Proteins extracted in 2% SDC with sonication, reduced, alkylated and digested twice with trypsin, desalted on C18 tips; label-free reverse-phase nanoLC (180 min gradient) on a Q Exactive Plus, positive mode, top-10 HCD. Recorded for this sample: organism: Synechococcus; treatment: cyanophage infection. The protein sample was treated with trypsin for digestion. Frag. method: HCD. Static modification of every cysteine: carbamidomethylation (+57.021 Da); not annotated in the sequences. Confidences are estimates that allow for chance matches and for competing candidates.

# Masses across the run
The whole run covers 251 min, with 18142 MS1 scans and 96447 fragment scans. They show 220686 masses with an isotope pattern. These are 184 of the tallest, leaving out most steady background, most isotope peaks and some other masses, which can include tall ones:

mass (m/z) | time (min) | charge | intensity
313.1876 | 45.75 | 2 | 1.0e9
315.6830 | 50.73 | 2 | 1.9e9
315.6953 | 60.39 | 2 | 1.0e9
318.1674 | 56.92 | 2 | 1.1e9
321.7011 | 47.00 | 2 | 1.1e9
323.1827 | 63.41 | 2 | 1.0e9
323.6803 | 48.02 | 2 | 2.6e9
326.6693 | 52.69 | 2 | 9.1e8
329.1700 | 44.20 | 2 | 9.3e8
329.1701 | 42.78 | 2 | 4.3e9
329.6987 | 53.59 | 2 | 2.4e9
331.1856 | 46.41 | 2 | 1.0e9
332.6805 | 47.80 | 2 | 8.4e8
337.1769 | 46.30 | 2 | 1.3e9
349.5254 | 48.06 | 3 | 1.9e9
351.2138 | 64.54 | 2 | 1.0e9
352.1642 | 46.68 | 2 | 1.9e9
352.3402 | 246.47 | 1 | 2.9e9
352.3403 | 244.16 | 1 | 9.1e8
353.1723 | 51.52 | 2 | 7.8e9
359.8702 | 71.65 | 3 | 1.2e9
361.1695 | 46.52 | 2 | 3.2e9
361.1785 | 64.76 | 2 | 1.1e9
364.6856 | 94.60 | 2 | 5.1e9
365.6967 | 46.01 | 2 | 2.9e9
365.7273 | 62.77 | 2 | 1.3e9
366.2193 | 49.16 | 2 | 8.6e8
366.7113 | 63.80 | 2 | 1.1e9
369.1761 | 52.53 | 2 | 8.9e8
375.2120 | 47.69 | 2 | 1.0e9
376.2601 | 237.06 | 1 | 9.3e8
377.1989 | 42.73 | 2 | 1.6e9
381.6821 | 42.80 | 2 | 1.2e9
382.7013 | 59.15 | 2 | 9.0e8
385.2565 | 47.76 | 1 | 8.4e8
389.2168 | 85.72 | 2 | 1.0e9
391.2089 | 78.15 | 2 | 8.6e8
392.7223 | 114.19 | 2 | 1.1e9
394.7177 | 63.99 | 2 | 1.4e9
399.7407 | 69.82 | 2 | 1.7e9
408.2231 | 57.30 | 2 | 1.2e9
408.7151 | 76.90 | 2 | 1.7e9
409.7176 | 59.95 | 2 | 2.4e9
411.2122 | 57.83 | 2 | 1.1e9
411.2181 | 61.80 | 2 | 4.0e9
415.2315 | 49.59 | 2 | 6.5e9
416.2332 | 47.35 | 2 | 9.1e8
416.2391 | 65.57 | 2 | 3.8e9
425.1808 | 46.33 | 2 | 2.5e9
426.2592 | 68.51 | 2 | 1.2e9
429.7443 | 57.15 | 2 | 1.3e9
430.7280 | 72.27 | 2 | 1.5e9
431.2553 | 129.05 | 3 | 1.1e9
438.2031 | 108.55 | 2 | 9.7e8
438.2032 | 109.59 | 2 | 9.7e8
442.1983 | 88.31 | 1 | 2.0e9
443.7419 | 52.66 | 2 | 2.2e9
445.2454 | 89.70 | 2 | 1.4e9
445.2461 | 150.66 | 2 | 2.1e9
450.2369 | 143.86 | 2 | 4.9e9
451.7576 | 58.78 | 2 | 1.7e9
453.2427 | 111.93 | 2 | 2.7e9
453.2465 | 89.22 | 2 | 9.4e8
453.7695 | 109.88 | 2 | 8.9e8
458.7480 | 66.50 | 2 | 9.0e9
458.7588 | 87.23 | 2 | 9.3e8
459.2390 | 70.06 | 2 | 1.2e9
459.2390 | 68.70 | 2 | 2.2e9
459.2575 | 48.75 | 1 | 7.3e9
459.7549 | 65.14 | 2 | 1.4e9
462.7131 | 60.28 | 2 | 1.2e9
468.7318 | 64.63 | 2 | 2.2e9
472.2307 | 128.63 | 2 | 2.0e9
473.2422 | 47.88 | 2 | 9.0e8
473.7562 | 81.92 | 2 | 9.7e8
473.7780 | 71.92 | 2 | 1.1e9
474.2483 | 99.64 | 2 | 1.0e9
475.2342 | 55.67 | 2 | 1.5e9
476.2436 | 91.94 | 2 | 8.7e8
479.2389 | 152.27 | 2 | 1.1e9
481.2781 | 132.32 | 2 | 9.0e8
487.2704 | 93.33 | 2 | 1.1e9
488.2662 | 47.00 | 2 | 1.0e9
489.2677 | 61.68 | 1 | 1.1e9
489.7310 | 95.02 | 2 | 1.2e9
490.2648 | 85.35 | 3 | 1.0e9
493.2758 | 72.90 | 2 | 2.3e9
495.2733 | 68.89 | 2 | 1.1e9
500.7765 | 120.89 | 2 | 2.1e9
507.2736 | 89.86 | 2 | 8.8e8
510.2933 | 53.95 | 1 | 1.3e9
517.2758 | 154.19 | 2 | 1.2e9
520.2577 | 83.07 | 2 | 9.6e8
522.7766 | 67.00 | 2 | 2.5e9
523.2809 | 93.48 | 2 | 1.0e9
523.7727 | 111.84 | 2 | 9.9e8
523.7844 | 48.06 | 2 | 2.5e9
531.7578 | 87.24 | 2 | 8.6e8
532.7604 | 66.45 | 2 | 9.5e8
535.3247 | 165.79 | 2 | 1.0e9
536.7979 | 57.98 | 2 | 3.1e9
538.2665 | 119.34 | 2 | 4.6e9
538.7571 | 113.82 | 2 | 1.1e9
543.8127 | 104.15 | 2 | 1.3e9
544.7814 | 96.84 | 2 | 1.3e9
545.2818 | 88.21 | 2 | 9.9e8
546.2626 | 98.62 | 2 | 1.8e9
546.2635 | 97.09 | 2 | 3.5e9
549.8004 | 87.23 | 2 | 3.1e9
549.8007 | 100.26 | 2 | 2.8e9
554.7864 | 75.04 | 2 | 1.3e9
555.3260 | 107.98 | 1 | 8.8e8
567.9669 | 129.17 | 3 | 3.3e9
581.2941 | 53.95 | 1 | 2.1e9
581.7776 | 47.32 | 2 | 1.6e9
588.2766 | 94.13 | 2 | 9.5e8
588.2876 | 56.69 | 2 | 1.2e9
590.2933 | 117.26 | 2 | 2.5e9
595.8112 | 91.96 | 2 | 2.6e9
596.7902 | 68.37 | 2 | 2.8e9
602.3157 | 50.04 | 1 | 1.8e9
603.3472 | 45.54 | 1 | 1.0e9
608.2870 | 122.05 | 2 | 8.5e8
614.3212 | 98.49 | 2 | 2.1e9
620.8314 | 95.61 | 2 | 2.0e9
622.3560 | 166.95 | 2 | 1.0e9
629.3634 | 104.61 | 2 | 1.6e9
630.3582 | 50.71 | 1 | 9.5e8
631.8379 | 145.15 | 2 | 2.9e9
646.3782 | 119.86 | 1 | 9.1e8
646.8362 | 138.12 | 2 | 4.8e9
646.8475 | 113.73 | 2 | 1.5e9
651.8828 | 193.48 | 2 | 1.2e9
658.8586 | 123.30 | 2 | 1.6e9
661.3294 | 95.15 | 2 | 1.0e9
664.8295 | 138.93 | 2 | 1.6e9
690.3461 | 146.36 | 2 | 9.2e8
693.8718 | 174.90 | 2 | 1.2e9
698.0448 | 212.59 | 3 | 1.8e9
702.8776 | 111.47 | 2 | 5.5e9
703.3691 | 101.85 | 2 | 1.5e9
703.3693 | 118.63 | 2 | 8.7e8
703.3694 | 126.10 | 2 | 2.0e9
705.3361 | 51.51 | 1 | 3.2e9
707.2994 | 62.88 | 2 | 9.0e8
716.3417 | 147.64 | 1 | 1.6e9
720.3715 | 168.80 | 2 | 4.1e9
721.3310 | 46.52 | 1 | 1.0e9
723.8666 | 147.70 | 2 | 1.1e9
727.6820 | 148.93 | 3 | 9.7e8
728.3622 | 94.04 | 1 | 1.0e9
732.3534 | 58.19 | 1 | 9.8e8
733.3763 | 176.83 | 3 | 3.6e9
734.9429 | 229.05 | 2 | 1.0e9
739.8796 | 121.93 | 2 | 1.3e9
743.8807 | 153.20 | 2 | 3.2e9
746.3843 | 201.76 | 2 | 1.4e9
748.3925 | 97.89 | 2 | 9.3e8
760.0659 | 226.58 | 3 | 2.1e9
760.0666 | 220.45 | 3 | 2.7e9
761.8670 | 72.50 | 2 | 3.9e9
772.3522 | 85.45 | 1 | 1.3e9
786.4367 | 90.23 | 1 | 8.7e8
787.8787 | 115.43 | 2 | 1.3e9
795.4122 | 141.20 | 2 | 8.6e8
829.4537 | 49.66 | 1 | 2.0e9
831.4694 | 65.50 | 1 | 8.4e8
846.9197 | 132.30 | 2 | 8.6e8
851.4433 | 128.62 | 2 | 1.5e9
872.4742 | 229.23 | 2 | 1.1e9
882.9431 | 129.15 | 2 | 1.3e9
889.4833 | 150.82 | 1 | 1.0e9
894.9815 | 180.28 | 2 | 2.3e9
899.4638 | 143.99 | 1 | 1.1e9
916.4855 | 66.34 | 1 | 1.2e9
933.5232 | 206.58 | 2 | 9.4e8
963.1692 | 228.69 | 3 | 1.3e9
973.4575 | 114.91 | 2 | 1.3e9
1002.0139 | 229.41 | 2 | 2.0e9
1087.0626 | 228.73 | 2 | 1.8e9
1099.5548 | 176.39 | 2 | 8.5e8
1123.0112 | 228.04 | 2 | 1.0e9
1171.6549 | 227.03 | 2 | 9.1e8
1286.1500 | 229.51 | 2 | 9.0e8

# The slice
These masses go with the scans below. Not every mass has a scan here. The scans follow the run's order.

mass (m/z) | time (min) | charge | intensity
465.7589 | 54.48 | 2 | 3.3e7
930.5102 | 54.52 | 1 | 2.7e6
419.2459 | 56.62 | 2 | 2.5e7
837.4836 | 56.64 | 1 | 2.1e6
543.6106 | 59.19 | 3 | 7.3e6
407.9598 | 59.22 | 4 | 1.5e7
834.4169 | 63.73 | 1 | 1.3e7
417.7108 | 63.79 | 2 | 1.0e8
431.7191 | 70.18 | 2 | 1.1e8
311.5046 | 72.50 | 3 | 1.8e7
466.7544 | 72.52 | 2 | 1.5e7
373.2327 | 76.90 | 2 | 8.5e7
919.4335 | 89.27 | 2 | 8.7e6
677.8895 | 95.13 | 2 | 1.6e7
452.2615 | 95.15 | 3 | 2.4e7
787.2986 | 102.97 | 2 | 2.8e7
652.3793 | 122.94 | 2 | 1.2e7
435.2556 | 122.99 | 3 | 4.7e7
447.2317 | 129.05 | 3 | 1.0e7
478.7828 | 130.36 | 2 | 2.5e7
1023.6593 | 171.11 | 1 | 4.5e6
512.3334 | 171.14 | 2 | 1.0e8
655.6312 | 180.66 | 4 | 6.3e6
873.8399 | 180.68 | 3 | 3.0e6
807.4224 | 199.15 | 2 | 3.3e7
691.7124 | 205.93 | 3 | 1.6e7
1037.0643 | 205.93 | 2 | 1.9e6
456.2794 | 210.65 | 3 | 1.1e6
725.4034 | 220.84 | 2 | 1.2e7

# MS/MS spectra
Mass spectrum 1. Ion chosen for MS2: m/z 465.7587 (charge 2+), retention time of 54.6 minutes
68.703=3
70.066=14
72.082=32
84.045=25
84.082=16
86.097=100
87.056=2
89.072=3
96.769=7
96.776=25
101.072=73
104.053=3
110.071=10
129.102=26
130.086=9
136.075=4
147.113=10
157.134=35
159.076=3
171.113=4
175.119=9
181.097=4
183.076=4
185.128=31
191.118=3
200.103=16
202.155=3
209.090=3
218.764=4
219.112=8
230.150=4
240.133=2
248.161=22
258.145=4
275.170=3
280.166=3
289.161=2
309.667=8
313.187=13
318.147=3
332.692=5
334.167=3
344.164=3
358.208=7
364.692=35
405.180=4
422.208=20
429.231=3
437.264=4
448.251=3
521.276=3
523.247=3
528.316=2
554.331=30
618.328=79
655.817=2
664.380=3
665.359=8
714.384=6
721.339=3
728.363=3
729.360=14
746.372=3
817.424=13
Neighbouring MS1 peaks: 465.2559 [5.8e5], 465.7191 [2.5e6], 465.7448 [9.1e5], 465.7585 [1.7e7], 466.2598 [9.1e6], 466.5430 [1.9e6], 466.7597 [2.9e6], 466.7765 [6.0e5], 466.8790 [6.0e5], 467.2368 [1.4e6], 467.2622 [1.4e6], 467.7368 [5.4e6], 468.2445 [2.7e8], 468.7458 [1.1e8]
Potential peptides: {"IAQPVM[+15.9949]QK": "99%"}
Labelled peaks: P immonium 70.066, V immonium 72.082, Q-17 immonium 84.045, K-17 immonium 84.082, L/I immonium 86.097, Q immonium 101.072, M immonium 104.053, y1-18 129.102, y1-17 130.086, y1 147.113, a2 157.134, b2 185.128, internal AQ 200.103, y2-17 258.145, y2 275.170, y5^2 309.667, b3 313.187, internal PVM[+15.9949] 344.164, y3-64 358.208, y3-17 405.180, y3 422.208, y4 521.276, y5-64 554.331, y5 618.328, y6-17 729.360, y7 817.424

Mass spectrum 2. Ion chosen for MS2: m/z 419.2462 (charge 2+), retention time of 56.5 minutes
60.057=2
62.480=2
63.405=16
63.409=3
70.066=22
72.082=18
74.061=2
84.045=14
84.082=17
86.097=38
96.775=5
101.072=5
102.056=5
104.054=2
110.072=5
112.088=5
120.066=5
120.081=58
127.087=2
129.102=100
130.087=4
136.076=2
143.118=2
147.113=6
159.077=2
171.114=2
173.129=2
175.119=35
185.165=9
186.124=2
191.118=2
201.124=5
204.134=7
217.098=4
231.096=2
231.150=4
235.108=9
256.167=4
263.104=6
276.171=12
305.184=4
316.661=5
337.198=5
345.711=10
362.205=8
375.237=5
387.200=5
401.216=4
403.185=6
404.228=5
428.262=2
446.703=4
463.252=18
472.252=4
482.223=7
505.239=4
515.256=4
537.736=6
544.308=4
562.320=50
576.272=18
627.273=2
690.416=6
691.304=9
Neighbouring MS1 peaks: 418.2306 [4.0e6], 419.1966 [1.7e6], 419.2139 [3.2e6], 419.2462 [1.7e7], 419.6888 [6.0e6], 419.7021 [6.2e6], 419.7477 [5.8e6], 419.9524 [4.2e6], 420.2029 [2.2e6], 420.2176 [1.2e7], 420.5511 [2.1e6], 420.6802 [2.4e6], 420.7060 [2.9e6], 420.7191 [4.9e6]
Potential peptides: {"FKVTGTGK": "99%"}
Labelled peaks: V immonium 72.082, T immonium 74.061, K-17 immonium 84.082, F immonium 120.081, y1-18 129.102, y1-17 130.087, y1 147.113, y2-18 186.124, y2 204.134, b2 276.171, y3 305.184, y7-17^2 337.198, y7^2 345.711, y4 362.205, b3 375.237, y5 463.252, y6-18 544.308, y6 562.320, y7 690.416

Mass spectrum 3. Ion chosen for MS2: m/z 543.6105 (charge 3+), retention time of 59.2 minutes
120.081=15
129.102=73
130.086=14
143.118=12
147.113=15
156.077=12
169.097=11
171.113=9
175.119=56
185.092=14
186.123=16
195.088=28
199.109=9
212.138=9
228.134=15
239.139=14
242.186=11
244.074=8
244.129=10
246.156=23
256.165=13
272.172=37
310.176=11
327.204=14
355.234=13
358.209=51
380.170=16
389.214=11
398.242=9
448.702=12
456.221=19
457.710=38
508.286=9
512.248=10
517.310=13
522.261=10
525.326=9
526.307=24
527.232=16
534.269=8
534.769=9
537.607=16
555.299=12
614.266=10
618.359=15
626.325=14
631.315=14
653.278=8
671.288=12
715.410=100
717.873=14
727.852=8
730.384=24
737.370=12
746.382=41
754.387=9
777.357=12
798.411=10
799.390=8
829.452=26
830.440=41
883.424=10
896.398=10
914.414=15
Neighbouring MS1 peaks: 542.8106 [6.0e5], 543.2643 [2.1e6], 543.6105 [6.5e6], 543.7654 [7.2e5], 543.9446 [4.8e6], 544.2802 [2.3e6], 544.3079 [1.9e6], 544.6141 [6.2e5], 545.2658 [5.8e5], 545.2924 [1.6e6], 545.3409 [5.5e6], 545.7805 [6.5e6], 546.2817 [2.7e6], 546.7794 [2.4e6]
Potential peptides: {"HGGGAFSGKDPTKVDR": "99%"}
Labelled peaks: F immonium 120.081, internal PT-28 171.113, y1 175.119, internal GK 186.123, b2 195.088, internal PT 199.109, internal KD 244.129, internal PTK 327.204, y6^2 358.209, b5 380.170, y3 389.214, b10-18^2 448.702, b10^2 457.710, y9^2 508.286, y4 517.310, b6 527.232, prec-18^3 537.607, b7 614.266, y5 618.359, b8-18 653.278, b8 671.288, y6 715.410, y14^2 717.873, b15^2 727.852, y15-18^2 737.370, y15^2 746.382, b9 799.390, y7 830.440, b10-18 896.398, b10 914.414

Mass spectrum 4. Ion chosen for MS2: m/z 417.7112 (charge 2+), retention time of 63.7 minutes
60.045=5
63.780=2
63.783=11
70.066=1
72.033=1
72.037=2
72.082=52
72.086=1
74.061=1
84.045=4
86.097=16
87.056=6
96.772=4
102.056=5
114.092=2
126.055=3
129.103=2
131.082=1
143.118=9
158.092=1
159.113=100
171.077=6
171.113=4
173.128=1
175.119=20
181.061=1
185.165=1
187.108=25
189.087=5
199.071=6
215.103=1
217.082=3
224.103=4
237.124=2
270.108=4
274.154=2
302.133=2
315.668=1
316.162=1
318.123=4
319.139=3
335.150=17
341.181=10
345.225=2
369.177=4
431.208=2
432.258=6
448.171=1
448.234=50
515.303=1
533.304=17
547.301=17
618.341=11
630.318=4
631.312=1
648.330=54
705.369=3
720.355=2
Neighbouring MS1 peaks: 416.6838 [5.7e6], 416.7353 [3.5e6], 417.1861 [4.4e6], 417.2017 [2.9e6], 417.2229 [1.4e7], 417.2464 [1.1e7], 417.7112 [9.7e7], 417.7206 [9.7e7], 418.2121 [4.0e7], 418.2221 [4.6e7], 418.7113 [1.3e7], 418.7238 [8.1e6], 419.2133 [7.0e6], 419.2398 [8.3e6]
Potential peptides: {"ESAVLCR": "98%"}
Labelled peaks: S immonium 60.045, V immonium 72.082, E-18 immonium 84.045, L/I immonium 86.097, a1 102.056, internal AV-28 143.118, y1-17 158.092, internal AV 171.113, y1 175.119, a2 189.087, b2-18 199.071, b2 217.082, b3-18 270.108, y4^2 274.154, y2-17 318.123, y2 335.150, b4-18 369.177, y3-17 431.208, y3 448.234, y4 547.301, y5 618.341, y6 705.369

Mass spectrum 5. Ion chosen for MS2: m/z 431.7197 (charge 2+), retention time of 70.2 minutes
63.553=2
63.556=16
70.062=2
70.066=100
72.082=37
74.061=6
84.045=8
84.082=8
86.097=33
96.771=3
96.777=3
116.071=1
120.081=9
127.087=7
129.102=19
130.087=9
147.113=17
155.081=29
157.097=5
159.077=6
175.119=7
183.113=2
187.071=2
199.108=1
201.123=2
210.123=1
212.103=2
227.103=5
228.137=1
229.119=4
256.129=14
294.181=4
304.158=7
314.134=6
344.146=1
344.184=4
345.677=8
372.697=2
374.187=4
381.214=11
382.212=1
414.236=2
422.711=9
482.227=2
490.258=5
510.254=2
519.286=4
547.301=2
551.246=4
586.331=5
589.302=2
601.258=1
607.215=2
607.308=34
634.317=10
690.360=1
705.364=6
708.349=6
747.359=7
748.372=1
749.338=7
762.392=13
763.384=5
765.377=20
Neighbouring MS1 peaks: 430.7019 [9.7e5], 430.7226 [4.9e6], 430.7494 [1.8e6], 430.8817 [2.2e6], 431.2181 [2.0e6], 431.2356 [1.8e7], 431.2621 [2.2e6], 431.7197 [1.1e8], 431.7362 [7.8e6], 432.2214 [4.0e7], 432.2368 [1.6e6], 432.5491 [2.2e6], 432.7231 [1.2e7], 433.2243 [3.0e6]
Potential peptides: {"PGTPESFK": "99%"}
Labelled peaks: P immonium 70.066, T immonium 74.061, E-18 immonium 84.045, K-17 immonium 84.082, F immonium 120.081, a2 127.087, y1-18 129.102, y1-17 130.087, y1 147.113, b2 155.081, internal GT 159.077, internal TP 199.108, internal PE 227.103, a3 228.137, b3 256.129, y2 294.181, y5^2 304.158, internal PES 314.134, y6-18^2 345.677, y7-18^2 374.187, y3 381.214, prec-18^2 422.711, b5 482.227, y4 510.254, b6-18 551.246, y5-18 589.302, y5 607.308, y6 708.349, y7 765.377

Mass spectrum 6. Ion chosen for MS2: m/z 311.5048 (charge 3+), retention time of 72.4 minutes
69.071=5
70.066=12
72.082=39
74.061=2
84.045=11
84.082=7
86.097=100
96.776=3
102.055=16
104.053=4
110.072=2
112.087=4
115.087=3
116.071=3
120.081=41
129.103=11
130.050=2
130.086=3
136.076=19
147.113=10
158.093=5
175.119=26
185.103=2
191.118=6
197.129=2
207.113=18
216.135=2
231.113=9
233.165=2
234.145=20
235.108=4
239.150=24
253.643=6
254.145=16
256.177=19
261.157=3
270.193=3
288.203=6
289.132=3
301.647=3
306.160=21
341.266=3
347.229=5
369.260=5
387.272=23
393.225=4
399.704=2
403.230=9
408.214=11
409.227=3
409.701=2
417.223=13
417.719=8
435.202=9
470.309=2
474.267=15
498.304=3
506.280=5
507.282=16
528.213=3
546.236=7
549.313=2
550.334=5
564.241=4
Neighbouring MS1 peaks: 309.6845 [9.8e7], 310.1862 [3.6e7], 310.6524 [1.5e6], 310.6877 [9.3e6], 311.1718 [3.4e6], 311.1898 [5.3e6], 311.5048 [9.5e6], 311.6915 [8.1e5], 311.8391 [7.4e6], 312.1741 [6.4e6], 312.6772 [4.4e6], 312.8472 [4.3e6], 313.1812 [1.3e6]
Potential peptides: {"VRIEEMR": "99%"}
Labelled peaks: V immonium 72.082, E-18 immonium 84.045, L/I immonium 86.097, E immonium 102.055, M immonium 104.053, R-17 immonium 112.087, b2-17^2 120.081, y1-17 158.093, y1 175.119, b2-17 239.150, b2 256.177, internal RI 270.193, y2-17 289.132, y2 306.160, a3 341.266, b3 369.260, y6-18^2 408.214, y6^2 417.223, y3 435.202, a4 470.309, b4 498.304, y4-18 546.236, y4 564.241

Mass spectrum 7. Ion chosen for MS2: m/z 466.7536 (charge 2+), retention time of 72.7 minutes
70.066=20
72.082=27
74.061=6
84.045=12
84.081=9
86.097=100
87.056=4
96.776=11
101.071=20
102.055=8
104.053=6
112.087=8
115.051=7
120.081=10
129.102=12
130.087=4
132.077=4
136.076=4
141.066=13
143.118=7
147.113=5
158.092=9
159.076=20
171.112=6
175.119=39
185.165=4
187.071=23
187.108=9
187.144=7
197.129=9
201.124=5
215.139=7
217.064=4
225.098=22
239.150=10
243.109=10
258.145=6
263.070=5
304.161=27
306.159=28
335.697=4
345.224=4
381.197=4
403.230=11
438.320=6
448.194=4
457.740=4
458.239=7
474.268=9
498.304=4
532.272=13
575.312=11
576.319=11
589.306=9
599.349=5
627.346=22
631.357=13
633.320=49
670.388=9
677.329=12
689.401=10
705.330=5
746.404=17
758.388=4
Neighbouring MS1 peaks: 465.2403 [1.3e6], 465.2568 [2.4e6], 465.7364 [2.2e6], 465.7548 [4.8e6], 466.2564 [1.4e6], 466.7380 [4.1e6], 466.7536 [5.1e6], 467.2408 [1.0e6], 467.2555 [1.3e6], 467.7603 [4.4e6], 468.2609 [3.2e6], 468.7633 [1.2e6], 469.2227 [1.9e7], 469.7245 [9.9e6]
Same neutral mass as scan 6, at another charge and at about the same time. Shared peaks include scan 6's b4, y1 and y2.
Potential peptides: {"VRIEEMR": "90%"}
Labelled peaks: V immonium 72.082, E-18 immonium 84.045, L/I immonium 86.097, E immonium 102.055, M immonium 104.053, R-17 immonium 112.087, y1-17 158.092, y1 175.119, b2-17 239.150, y2 306.159, prec-17^2 458.239, b4 498.304, a5 599.349, b5 627.346, y5 677.329, b6 758.388

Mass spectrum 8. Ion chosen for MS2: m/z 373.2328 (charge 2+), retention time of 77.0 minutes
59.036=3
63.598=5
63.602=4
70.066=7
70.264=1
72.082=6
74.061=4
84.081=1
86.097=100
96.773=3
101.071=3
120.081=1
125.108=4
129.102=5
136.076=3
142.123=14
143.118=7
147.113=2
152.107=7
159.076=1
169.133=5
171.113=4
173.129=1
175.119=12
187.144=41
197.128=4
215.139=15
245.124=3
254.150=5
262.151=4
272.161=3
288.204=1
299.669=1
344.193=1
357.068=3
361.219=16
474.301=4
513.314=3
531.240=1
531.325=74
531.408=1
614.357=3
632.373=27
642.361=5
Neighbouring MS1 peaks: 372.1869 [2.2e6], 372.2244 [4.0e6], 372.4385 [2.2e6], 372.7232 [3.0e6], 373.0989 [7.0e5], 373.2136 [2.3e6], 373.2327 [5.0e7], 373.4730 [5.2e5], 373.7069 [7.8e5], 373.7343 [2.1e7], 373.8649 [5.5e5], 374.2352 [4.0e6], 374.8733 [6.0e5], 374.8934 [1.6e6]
Potential peptides: {"LTGIVSR": "60%", "ITGIVSR": "35%"}
Labelled peaks for the leading candidate: V immonium 72.082, T immonium 74.061, L/I immonium 86.097, internal GI-28 143.118, internal TG 159.076, internal GI 171.113, y1 175.119, a2 187.144, b2-18 197.128, b2 215.139, y2-17 245.124, b3-18 254.150, y2 262.151, b3 272.161, y3-17 344.193, y3 361.219, y4 474.301, y5-18 513.314, y5 531.325, y6-18 614.357, y6 632.373

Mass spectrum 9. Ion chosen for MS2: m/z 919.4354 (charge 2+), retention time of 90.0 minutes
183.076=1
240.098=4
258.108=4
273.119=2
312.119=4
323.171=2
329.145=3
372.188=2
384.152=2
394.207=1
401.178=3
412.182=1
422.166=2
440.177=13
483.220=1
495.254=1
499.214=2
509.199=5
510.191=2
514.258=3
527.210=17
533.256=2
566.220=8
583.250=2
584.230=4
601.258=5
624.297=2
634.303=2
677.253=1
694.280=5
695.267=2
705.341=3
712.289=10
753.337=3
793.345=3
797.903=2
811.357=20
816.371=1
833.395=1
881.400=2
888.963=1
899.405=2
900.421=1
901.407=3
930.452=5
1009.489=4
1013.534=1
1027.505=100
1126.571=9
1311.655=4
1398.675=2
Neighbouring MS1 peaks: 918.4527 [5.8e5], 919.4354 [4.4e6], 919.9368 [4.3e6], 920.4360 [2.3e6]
Potential peptides: no confident match

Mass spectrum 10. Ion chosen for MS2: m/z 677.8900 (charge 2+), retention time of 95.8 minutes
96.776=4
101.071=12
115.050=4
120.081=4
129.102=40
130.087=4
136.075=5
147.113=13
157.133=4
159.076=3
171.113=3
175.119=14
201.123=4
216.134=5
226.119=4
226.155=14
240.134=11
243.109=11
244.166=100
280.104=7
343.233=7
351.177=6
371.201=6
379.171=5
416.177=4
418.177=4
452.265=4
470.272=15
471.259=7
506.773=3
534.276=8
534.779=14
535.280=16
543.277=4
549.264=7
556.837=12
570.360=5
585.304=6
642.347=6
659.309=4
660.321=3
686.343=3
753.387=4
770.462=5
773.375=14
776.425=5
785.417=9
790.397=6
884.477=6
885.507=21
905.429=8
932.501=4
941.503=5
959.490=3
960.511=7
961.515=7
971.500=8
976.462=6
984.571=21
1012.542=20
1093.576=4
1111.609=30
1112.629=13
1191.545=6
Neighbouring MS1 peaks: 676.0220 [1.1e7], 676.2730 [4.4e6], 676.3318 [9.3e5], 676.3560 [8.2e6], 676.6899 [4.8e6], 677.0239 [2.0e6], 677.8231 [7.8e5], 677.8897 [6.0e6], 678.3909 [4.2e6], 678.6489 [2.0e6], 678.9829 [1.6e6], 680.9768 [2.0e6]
Potential peptides: {"GGQKVDTVVGAVPK": "99%"}
Labelled peaks: Q immonium 101.071, b2 115.050, y1-18 129.102, y1-17 130.087, y1 147.113, internal AV 171.113, internal TV 201.123, y2-18 226.155, b3 243.109, y2 244.166, y3 343.233, b4 371.201, b5-18 452.265, b5 470.272, b10^2 471.259, b11^2 506.773, y11^2 556.837, y6 570.360, b6 585.304, b7 686.343, b8 785.417, b9 884.477, y9 885.507, b10 941.503, y10 984.571, b11 1012.542, b12 1111.609

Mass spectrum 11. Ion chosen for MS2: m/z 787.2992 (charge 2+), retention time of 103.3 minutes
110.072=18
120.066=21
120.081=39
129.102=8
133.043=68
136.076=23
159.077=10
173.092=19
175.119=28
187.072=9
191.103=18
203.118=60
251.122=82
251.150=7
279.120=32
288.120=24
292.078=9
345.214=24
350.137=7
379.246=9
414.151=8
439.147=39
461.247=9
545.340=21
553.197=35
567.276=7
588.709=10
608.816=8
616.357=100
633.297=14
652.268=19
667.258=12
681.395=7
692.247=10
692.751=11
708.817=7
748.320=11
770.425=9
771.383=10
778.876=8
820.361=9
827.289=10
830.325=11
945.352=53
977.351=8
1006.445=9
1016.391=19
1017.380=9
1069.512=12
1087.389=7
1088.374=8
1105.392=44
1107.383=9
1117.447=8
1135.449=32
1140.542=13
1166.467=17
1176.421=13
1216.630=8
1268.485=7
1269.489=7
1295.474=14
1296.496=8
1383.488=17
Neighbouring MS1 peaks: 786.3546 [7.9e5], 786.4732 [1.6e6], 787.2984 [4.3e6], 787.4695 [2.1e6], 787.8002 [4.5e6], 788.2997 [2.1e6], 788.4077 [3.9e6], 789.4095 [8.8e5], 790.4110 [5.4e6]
Potential peptides: {"FMCPCHGSQYDAT": "99%"}
Labelled peaks: H immonium 110.072, y1 120.066, F immonium 120.081, C(cam) immonium 133.043, Y immonium 136.076, internal DA-28 159.077, y2-18 173.092, internal DA 187.072, y2 191.103, a2 251.122, b2 279.120, y3-18 288.120, internal MC 292.078, internal YDA 350.137, b3 439.147, b9^2 553.197, y6-17 667.258, b11^2 692.247, b11^2 13C 692.751, b8 977.351, b9-18 1087.389, b9-17 1088.374, b9 1105.392, y10-18 1117.447, y10 1135.449, b10 1268.485, b10 13C 1269.489, y11 1295.474, b11 1383.488

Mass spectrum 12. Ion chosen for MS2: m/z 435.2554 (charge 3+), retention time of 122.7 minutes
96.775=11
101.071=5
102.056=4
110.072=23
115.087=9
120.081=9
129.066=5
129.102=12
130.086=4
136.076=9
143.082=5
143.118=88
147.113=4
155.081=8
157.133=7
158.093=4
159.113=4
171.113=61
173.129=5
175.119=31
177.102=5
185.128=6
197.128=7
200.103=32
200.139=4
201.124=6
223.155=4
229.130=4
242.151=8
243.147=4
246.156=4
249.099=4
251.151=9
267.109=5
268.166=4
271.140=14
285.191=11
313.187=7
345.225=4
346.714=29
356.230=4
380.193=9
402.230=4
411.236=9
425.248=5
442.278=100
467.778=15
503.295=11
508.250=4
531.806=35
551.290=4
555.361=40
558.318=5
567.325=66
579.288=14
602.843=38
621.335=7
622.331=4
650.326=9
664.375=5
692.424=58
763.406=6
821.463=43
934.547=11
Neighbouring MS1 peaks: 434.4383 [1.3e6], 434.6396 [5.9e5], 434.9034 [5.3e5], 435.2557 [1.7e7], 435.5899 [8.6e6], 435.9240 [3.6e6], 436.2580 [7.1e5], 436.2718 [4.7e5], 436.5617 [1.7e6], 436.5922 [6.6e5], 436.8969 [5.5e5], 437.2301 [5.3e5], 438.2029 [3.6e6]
Potential peptides: {"VAAGALEHLPVAR": "99%"}
Labelled peaks: internal AG-28 101.071, E immonium 102.056, H immonium 110.072, internal AA-28 115.087, internal AG 129.066, internal AA 143.082, a2 143.118, internal AL-28 157.133, y1-17 158.093, b2 171.113, y1 175.119, internal AL 185.128, internal PV 197.128, internal AAG 200.103, internal HL-28 223.155, y2-17 229.130, b3 242.151, y2 246.156, internal EH-18 249.099, internal HL 251.151, internal EH 267.109, internal PVA 268.166, internal AAGA 271.140, internal AGAL 313.187, y3 345.225, y6^2 346.714, internal LEH 380.193, y7-18^2 402.230, y7^2 411.236, y4-17 425.248, y4 442.278, y8^2 467.778, y9^2 503.295, y10^2 531.806, y5 555.361, y11-18^2 558.318, y11^2 567.325, y12^2 602.843, y6 692.424, y7 821.463, y8 934.547

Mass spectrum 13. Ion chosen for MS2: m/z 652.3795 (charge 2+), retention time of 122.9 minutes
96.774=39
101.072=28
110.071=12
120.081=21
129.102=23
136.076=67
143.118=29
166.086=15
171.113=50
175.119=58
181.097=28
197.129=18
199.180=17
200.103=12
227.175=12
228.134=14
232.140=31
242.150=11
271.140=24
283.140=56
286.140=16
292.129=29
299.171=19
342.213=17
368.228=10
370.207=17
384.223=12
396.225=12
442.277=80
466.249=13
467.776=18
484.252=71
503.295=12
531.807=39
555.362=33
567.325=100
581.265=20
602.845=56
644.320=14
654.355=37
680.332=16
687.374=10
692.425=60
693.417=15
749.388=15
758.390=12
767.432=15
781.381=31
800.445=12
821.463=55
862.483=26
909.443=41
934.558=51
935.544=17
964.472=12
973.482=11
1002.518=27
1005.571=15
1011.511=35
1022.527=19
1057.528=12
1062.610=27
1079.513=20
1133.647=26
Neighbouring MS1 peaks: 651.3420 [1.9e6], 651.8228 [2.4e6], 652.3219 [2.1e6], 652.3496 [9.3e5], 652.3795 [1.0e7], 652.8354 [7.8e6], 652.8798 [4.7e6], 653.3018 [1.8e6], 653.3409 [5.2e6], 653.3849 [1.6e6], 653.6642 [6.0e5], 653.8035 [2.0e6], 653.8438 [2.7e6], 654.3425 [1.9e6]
The same neutral mass as scan 12, in a different charge state and at about the same time. The peaks in common include that scan's y6, y7, y8, y8^2, y9^2, y10^2, y11^2 and y12^2.
Potential peptides: {"VAAGALEHLPVAR": "99%"}
Labelled peaks: H immonium 110.071, a2 143.118, b2 171.113, y1 175.119, internal PV 197.129, internal AAG 200.103, b3 242.150, internal AAGA 271.140, b4 299.171, a5 342.213, b5 370.207, y4 442.277, y8^2 467.776, y9^2 503.295, y10^2 531.807, y5 555.362, y11^2 567.325, y12^2 602.845, y6 692.425, b8 749.388, y7 821.463, b9 862.483, y8 934.558, y9 1005.571, y10 1062.610, y11 1133.647

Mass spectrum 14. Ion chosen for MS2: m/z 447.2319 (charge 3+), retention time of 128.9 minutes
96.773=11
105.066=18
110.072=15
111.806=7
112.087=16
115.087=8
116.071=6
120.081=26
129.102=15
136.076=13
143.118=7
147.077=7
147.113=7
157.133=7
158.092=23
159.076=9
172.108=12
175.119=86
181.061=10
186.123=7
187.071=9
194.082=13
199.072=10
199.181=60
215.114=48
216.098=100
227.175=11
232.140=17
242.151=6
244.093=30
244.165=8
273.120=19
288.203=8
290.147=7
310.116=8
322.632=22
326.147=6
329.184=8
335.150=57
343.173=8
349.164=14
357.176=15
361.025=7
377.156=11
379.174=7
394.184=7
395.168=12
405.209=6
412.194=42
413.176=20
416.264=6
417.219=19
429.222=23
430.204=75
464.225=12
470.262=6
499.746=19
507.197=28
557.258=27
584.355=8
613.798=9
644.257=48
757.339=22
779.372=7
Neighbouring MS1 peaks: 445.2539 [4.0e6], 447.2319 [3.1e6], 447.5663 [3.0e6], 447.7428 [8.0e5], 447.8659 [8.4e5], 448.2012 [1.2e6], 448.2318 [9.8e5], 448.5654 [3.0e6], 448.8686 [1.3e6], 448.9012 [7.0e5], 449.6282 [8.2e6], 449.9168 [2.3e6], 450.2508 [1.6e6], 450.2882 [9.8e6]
Potential peptides: {"LLDAGLLHGDCR": "99%"}
Labelled peaks: H immonium 110.072, R-17 immonium 112.087, y1-17 158.092, y1 175.119, a2 199.181, b2 227.175, internal AGL 242.151, internal DAG 244.093, internal HGD 310.116, y5^2 322.632, y2 335.150, internal LDAG 357.176, y6^2 379.174, y8^2 464.225, b5 470.262, y9^2 499.746, y4 507.197, y10^2 557.258, y11^2 613.798, y5 644.257, y6 757.339

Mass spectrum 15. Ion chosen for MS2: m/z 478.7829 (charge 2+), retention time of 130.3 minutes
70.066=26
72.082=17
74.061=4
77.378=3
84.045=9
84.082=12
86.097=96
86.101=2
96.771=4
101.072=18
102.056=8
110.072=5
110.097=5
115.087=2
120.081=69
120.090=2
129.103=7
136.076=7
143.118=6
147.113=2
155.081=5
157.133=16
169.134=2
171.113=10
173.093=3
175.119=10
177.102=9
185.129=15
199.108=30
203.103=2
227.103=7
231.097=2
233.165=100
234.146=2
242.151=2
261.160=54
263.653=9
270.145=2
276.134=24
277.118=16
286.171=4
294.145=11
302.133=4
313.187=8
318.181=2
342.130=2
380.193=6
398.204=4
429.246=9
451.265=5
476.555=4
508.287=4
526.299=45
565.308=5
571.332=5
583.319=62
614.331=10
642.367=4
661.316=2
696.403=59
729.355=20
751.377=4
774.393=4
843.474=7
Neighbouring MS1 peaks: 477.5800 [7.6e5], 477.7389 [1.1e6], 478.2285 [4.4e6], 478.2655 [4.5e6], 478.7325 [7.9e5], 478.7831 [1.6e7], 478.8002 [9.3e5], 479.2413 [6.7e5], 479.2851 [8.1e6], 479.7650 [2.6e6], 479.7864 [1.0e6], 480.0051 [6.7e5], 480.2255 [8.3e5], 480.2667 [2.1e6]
Potential peptides: {"IFLGPPGAGK": "50%", "LFLGPPGAGK": "50%"}
Labelled peaks for the leading candidate: P immonium 70.066, K-17 immonium 84.082, L/I immonium 86.097, F immonium 120.081, y1-18 129.103, internal LG-28 143.118, y1 147.113, internal GP 155.081, internal LG 171.113, a2 233.165, b2 261.160, y6^2 263.653, internal FLG 318.181, internal PPGAG 380.193, y5 429.246, y6 526.299, y7 583.319, y8 696.403, y9 843.474

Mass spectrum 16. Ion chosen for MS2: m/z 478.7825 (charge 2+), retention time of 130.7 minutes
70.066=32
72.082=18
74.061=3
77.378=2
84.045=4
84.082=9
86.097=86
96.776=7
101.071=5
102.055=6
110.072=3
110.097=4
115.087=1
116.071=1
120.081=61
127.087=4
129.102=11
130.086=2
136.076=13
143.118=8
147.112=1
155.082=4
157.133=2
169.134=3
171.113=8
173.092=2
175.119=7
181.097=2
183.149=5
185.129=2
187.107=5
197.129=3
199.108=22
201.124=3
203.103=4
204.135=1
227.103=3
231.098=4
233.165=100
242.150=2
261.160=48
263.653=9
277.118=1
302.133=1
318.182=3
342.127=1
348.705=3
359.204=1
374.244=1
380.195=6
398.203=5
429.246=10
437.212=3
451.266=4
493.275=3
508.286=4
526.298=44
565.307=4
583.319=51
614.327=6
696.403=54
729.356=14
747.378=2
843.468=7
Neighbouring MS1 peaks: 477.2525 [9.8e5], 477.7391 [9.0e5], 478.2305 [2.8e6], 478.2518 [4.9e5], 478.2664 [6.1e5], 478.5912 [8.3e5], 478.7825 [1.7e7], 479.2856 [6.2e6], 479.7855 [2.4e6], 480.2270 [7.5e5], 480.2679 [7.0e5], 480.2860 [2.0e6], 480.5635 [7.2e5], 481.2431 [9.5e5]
Potential peptides: {"IFLGPPGAGK": "50%", "LFLGPPGAGK": "50%"}
Labelled peaks for the leading candidate: P immonium 70.066, K-17 immonium 84.082, L/I immonium 86.097, F immonium 120.081, internal GP-28 127.087, y1-18 129.102, y1-17 130.086, internal LG-28 143.118, y1 147.112, internal GP 155.082, internal LG 171.113, y2-17 187.107, y2 204.135, a2 233.165, b2 261.160, y6^2 263.653, internal FLG 318.182, y8^2 348.705, b3 374.244, internal PPGAG 380.195, y5 429.246, y6 526.298, y7 583.319, y8 696.403, y9 843.468

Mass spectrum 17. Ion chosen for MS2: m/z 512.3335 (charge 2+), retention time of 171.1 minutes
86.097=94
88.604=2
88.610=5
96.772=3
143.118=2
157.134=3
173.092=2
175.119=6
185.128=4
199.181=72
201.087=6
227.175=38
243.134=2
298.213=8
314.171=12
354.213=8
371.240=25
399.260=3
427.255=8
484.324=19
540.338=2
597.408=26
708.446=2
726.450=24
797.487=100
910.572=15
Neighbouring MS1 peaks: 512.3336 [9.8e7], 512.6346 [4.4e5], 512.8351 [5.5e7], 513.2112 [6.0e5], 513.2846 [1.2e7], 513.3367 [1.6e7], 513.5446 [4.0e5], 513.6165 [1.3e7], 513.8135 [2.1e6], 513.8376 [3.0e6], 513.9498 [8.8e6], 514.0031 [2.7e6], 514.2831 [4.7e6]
Potential peptides: {"ILAELIPVR": "99%"}
Labelled peaks: L/I immonium 86.097, internal LA-28 157.134, internal AE-28 173.092, y1 175.119, internal LA 185.128, a2 199.181, internal AE 201.087, b2 227.175, internal EL 243.134, b3 298.213, internal LAE 314.171, y3-17 354.213, y3 371.240, a4 399.260, b4 427.255, y4 484.324, b5 540.338, y5 597.408, y6-18 708.446, y6 726.450, y7 797.487, y8 910.572

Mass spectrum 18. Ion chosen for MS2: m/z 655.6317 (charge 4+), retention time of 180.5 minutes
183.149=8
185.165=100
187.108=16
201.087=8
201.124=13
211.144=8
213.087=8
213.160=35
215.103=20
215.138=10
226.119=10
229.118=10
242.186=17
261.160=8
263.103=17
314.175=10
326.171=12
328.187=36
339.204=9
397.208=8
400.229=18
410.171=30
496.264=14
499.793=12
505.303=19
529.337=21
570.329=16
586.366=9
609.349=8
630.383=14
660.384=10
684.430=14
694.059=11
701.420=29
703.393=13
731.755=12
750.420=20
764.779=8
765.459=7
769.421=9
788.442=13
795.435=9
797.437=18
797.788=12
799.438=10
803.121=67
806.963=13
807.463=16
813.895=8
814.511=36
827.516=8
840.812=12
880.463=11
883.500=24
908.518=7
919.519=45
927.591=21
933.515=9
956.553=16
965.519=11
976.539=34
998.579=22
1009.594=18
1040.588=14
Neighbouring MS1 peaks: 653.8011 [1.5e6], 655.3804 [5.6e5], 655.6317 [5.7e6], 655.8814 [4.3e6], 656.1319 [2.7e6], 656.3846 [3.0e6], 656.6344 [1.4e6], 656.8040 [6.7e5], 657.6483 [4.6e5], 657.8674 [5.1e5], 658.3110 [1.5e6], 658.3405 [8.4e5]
Potential peptides: {"VIDVLKNPQLAEEDKILATPTLAK": "99%"}
Labelled peaks: a2 185.165, internal DV-28 187.108, internal AE 201.087, y2-17 201.124, b2 213.160, internal DV 215.103, internal TL 215.138, internal PQ 226.119, internal ID 229.118, internal LK 242.186, b3 328.187, internal PQL 339.204, y5 529.337, y6 630.383, y19^3 694.059, y7 701.420, y20^3 731.755, y14^2 750.420, y21^3 764.779, b7-17 765.459, y22^3 803.121, y15^2 806.963, y15^2 13C 807.463, y8 814.511, y23^3 840.812, y17^2 919.519, y9 927.591, y18^2 976.539, y19^2 1040.588

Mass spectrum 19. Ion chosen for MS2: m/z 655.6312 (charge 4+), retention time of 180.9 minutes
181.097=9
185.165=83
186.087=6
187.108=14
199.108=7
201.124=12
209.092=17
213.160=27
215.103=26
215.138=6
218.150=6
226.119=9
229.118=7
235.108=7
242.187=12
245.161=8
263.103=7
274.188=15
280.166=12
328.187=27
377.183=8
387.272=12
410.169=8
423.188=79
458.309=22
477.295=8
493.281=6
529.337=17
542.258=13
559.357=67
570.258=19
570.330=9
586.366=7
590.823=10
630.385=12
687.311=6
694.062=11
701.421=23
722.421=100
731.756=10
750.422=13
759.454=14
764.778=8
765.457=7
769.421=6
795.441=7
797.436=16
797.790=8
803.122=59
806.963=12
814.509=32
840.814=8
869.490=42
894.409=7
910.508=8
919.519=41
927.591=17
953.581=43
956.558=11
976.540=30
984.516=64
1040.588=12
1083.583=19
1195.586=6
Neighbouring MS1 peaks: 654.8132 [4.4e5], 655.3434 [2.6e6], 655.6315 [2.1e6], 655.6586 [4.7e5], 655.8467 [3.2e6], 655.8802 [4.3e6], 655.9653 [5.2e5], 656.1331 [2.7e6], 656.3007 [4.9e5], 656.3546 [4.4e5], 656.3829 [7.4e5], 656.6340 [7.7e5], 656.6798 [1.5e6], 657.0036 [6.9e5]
Same precursor as scan 18 and at about the same time. The peaks in common include scan 18's y17^2, y18^2, y19^2, y19^3, y20^3, y21^3, y22^3 and y23^3.
Potential peptides: {"VIDVLKNPQLAEEDKILATPTLAK": "99%"}
Labelled peaks: a2 185.165, y2-17 201.124, b2 213.160, y2 218.150, b3 328.187, y5 529.337, y6 630.385, y19^3 694.062, y7 701.421, y20^3 731.756, y14^2 750.422, y21^3 764.778, b7-17 765.457, y22^3 803.122, y15^2 806.963, y8 814.509, y23^3 840.814, y17-18^2 910.508, y17^2 919.519, y9 927.591, y18^2 976.540, y19^2 1040.588

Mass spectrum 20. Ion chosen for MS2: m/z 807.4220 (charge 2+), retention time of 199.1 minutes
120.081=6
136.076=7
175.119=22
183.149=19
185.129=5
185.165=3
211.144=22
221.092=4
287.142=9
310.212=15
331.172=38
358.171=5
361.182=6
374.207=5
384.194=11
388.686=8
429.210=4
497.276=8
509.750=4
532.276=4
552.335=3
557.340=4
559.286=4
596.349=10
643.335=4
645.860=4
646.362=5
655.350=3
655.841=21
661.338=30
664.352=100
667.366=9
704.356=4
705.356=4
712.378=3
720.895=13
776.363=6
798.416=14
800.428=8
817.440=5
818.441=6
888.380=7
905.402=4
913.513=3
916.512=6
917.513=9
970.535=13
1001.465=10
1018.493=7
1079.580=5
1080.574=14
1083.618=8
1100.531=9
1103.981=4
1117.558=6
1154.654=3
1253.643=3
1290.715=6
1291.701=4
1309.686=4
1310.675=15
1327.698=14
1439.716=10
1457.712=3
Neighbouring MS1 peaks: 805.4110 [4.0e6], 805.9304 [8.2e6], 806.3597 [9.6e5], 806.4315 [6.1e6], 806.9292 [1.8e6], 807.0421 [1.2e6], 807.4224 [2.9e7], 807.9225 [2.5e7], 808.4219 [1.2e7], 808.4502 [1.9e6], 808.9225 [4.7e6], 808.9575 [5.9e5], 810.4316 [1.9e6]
Potential peptides: {"[+42.0106]-MIPIVVEESGRGER": "99%"}
Labelled peaks: y1 175.119, internal IP-28 183.149, internal IP 211.144, b2 287.142, internal PIV 310.212, y3 361.182, b3 384.194, b4 497.276, y9^2 509.750, y10^2 559.286, b5 596.349, y6-18 643.335, y12-18^2 655.350, b12^2 655.841, y6 661.338, y12^2 664.352, internal PIVVEE 667.366, y13-17^2 712.378, y13^2 720.895, prec-18^2 798.416, y9-17 1001.465, y9 1018.493, y10-17 1100.531, y10 1117.558, b11 1253.643, y12-18 1309.686, b12 1310.675, y12 1327.698, b13 1439.716

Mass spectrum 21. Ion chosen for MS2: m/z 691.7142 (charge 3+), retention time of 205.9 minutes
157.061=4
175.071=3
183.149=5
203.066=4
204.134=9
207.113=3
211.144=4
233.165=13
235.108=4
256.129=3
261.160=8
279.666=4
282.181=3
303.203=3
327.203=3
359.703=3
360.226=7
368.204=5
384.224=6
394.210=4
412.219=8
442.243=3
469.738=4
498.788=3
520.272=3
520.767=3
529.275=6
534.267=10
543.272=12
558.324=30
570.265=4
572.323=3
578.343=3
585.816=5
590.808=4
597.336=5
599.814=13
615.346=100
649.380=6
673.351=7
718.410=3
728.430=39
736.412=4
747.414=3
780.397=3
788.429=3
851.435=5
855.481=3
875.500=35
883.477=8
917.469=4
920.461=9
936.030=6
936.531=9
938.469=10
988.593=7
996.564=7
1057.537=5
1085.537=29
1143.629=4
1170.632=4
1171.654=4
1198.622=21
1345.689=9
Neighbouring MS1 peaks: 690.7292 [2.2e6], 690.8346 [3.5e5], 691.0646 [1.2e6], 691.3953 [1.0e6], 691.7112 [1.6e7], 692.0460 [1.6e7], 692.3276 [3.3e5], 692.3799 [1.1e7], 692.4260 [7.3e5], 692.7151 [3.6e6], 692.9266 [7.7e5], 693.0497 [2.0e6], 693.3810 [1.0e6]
Potential peptides: {"SDPNRPIASFLFLGPTGVGK": "85%", "SDPNRPIASFIFLGPTGVGK": "10%"}
Labelled peaks for the leading candidate: a2 175.071, internal PI-28 183.149, b2 203.066, y2 204.134, internal SF-28 207.113, internal PI 211.144, internal FL-28 233.165, internal SF 235.108, internal GPT 256.129, internal FL 261.160, y6^2 279.666, internal PIA 282.181, y3 303.203, y4 360.226, internal PNR 368.204, internal PTGVG 412.219, b9^2 469.738, b10-18^2 534.267, b10^2 543.272, y6 558.324, b5 570.265, internal PNRPI 578.343, b11-18^2 590.808, y7-18 597.336, b11^2 599.814, y7 615.346, internal PNRPIA 649.380, b12^2 673.351, y8 728.430, b7 780.397, b8 851.435, y9 875.500, b9-18 920.461, y18^2 936.030, y18^2 13C 936.531, b9 938.469, a10 1057.537, b10 1085.537, a11 1170.632, b11 1198.622, b12 1345.689

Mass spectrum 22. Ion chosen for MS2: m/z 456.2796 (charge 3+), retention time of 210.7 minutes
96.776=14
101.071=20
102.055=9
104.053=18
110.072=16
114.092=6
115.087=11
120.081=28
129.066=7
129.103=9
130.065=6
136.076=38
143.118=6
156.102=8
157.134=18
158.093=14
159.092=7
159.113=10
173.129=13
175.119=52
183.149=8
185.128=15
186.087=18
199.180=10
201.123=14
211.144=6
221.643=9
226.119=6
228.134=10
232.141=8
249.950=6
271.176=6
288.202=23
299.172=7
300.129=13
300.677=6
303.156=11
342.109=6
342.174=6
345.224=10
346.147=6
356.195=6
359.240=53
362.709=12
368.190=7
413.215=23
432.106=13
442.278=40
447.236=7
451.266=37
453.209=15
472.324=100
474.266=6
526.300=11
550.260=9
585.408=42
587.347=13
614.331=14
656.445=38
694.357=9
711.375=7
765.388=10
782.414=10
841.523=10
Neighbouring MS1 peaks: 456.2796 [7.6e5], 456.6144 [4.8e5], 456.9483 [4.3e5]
Potential peptides: {"INNALGQALLALR": "70%", "INNALGQALLAIR": "30%"}
Labelled peaks for the leading candidate: Q immonium 101.071, internal AL-28 157.134, y1-17 158.093, y1 175.119, internal AL 185.128, internal NA 186.087, b2 228.134, y2-17 271.176, y2 288.202, internal NAL 299.172, internal NNA 300.129, b3 342.174, internal NALG 356.195, y3 359.240, b4 413.215, y4 472.324, b5 526.300, y5 585.408, y6 656.445, b7-17 694.357, b7 711.375, b8-17 765.388, b8 782.414, y8 841.523

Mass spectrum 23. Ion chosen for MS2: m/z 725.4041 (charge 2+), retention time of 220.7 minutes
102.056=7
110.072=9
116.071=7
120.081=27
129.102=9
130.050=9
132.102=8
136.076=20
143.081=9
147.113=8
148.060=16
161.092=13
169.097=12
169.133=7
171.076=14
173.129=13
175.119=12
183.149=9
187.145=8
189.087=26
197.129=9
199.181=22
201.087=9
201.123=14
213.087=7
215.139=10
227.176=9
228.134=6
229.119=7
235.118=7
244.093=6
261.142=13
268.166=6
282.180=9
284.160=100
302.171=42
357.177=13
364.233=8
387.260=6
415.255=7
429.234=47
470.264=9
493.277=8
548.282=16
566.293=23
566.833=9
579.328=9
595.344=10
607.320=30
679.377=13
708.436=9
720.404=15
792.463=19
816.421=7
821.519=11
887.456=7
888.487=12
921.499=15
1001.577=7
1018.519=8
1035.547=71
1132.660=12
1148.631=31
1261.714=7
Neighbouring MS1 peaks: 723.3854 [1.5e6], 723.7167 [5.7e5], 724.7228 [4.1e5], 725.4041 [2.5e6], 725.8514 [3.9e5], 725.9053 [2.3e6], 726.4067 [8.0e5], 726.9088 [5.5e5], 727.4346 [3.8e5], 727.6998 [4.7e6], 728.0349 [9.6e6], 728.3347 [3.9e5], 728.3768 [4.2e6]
Potential peptides: {"STLINELLHPALE": "99%"}
Labelled peaks: E immonium 102.056, H immonium 110.072, y1-18 130.050, y1 148.060, a2 161.092, internal PA 169.097, b2-18 171.076, internal TL-28 187.145, b2 189.087, internal TL-18 197.129, internal LI-28 199.181, internal TL 215.139, internal LI 227.176, internal IN 228.134, internal HP 235.118, internal NE 244.093, y2 261.142, internal PAL 282.180, b3-18 284.160, b3 302.171, internal INE 357.177, internal LLH 364.233, a4 387.260, b4 415.255, y4 429.234, internal LINE 470.264, internal ELLH 493.277, y5-18 548.282, y5 566.293, y6 679.377, y7 792.463, y8 921.499, y9-17 1018.519, y9 1035.547, y10 1148.631, y11 1261.714

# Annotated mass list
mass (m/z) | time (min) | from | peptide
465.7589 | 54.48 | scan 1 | IAQPVM[+15.9949]QK
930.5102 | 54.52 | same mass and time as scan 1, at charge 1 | IAQPVM[+15.9949]QK
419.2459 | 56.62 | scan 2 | FKVTGTGK
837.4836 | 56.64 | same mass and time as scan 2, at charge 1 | FKVTGTGK
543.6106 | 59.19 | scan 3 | HGGGAFSGKDPTKVDR
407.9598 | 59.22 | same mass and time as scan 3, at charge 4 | HGGGAFSGKDPTKVDR
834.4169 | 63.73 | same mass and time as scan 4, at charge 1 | ESAVLCR
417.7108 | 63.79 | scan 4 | ESAVLCR
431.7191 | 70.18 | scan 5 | PGTPESFK
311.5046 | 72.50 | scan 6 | VRIEEMR
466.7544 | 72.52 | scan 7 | VRIEEMR
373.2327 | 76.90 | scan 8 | LTGIVSR (I or L uncertain)
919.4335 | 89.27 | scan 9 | no label
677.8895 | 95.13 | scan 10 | GGQKVDTVVGAVPK
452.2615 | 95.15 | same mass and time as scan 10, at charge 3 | GGQKVDTVVGAVPK
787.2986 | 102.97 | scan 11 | FMCPCHGSQYDAT
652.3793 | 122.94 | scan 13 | VAAGALEHLPVAR
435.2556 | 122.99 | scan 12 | VAAGALEHLPVAR
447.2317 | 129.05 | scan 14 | LLDAGLLHGDCR
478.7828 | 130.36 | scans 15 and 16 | IFLGPPGAGK (I or L uncertain)
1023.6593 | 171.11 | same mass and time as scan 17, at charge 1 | ILAELIPVR
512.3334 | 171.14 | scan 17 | ILAELIPVR
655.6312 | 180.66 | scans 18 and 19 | VIDVLKNPQLAEEDKILATPTLAK
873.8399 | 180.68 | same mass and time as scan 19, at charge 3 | VIDVLKNPQLAEEDKILATPTLAK
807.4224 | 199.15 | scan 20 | [+42.0106]-MIPIVVEESGRGER
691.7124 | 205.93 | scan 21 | SDPNRPIASFLFLGPTGVGK
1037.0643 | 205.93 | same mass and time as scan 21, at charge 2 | SDPNRPIASFLFLGPTGVGK
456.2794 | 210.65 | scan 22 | INNALGQALLALR (I or L uncertain)
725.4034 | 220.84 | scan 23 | STLINELLHPALE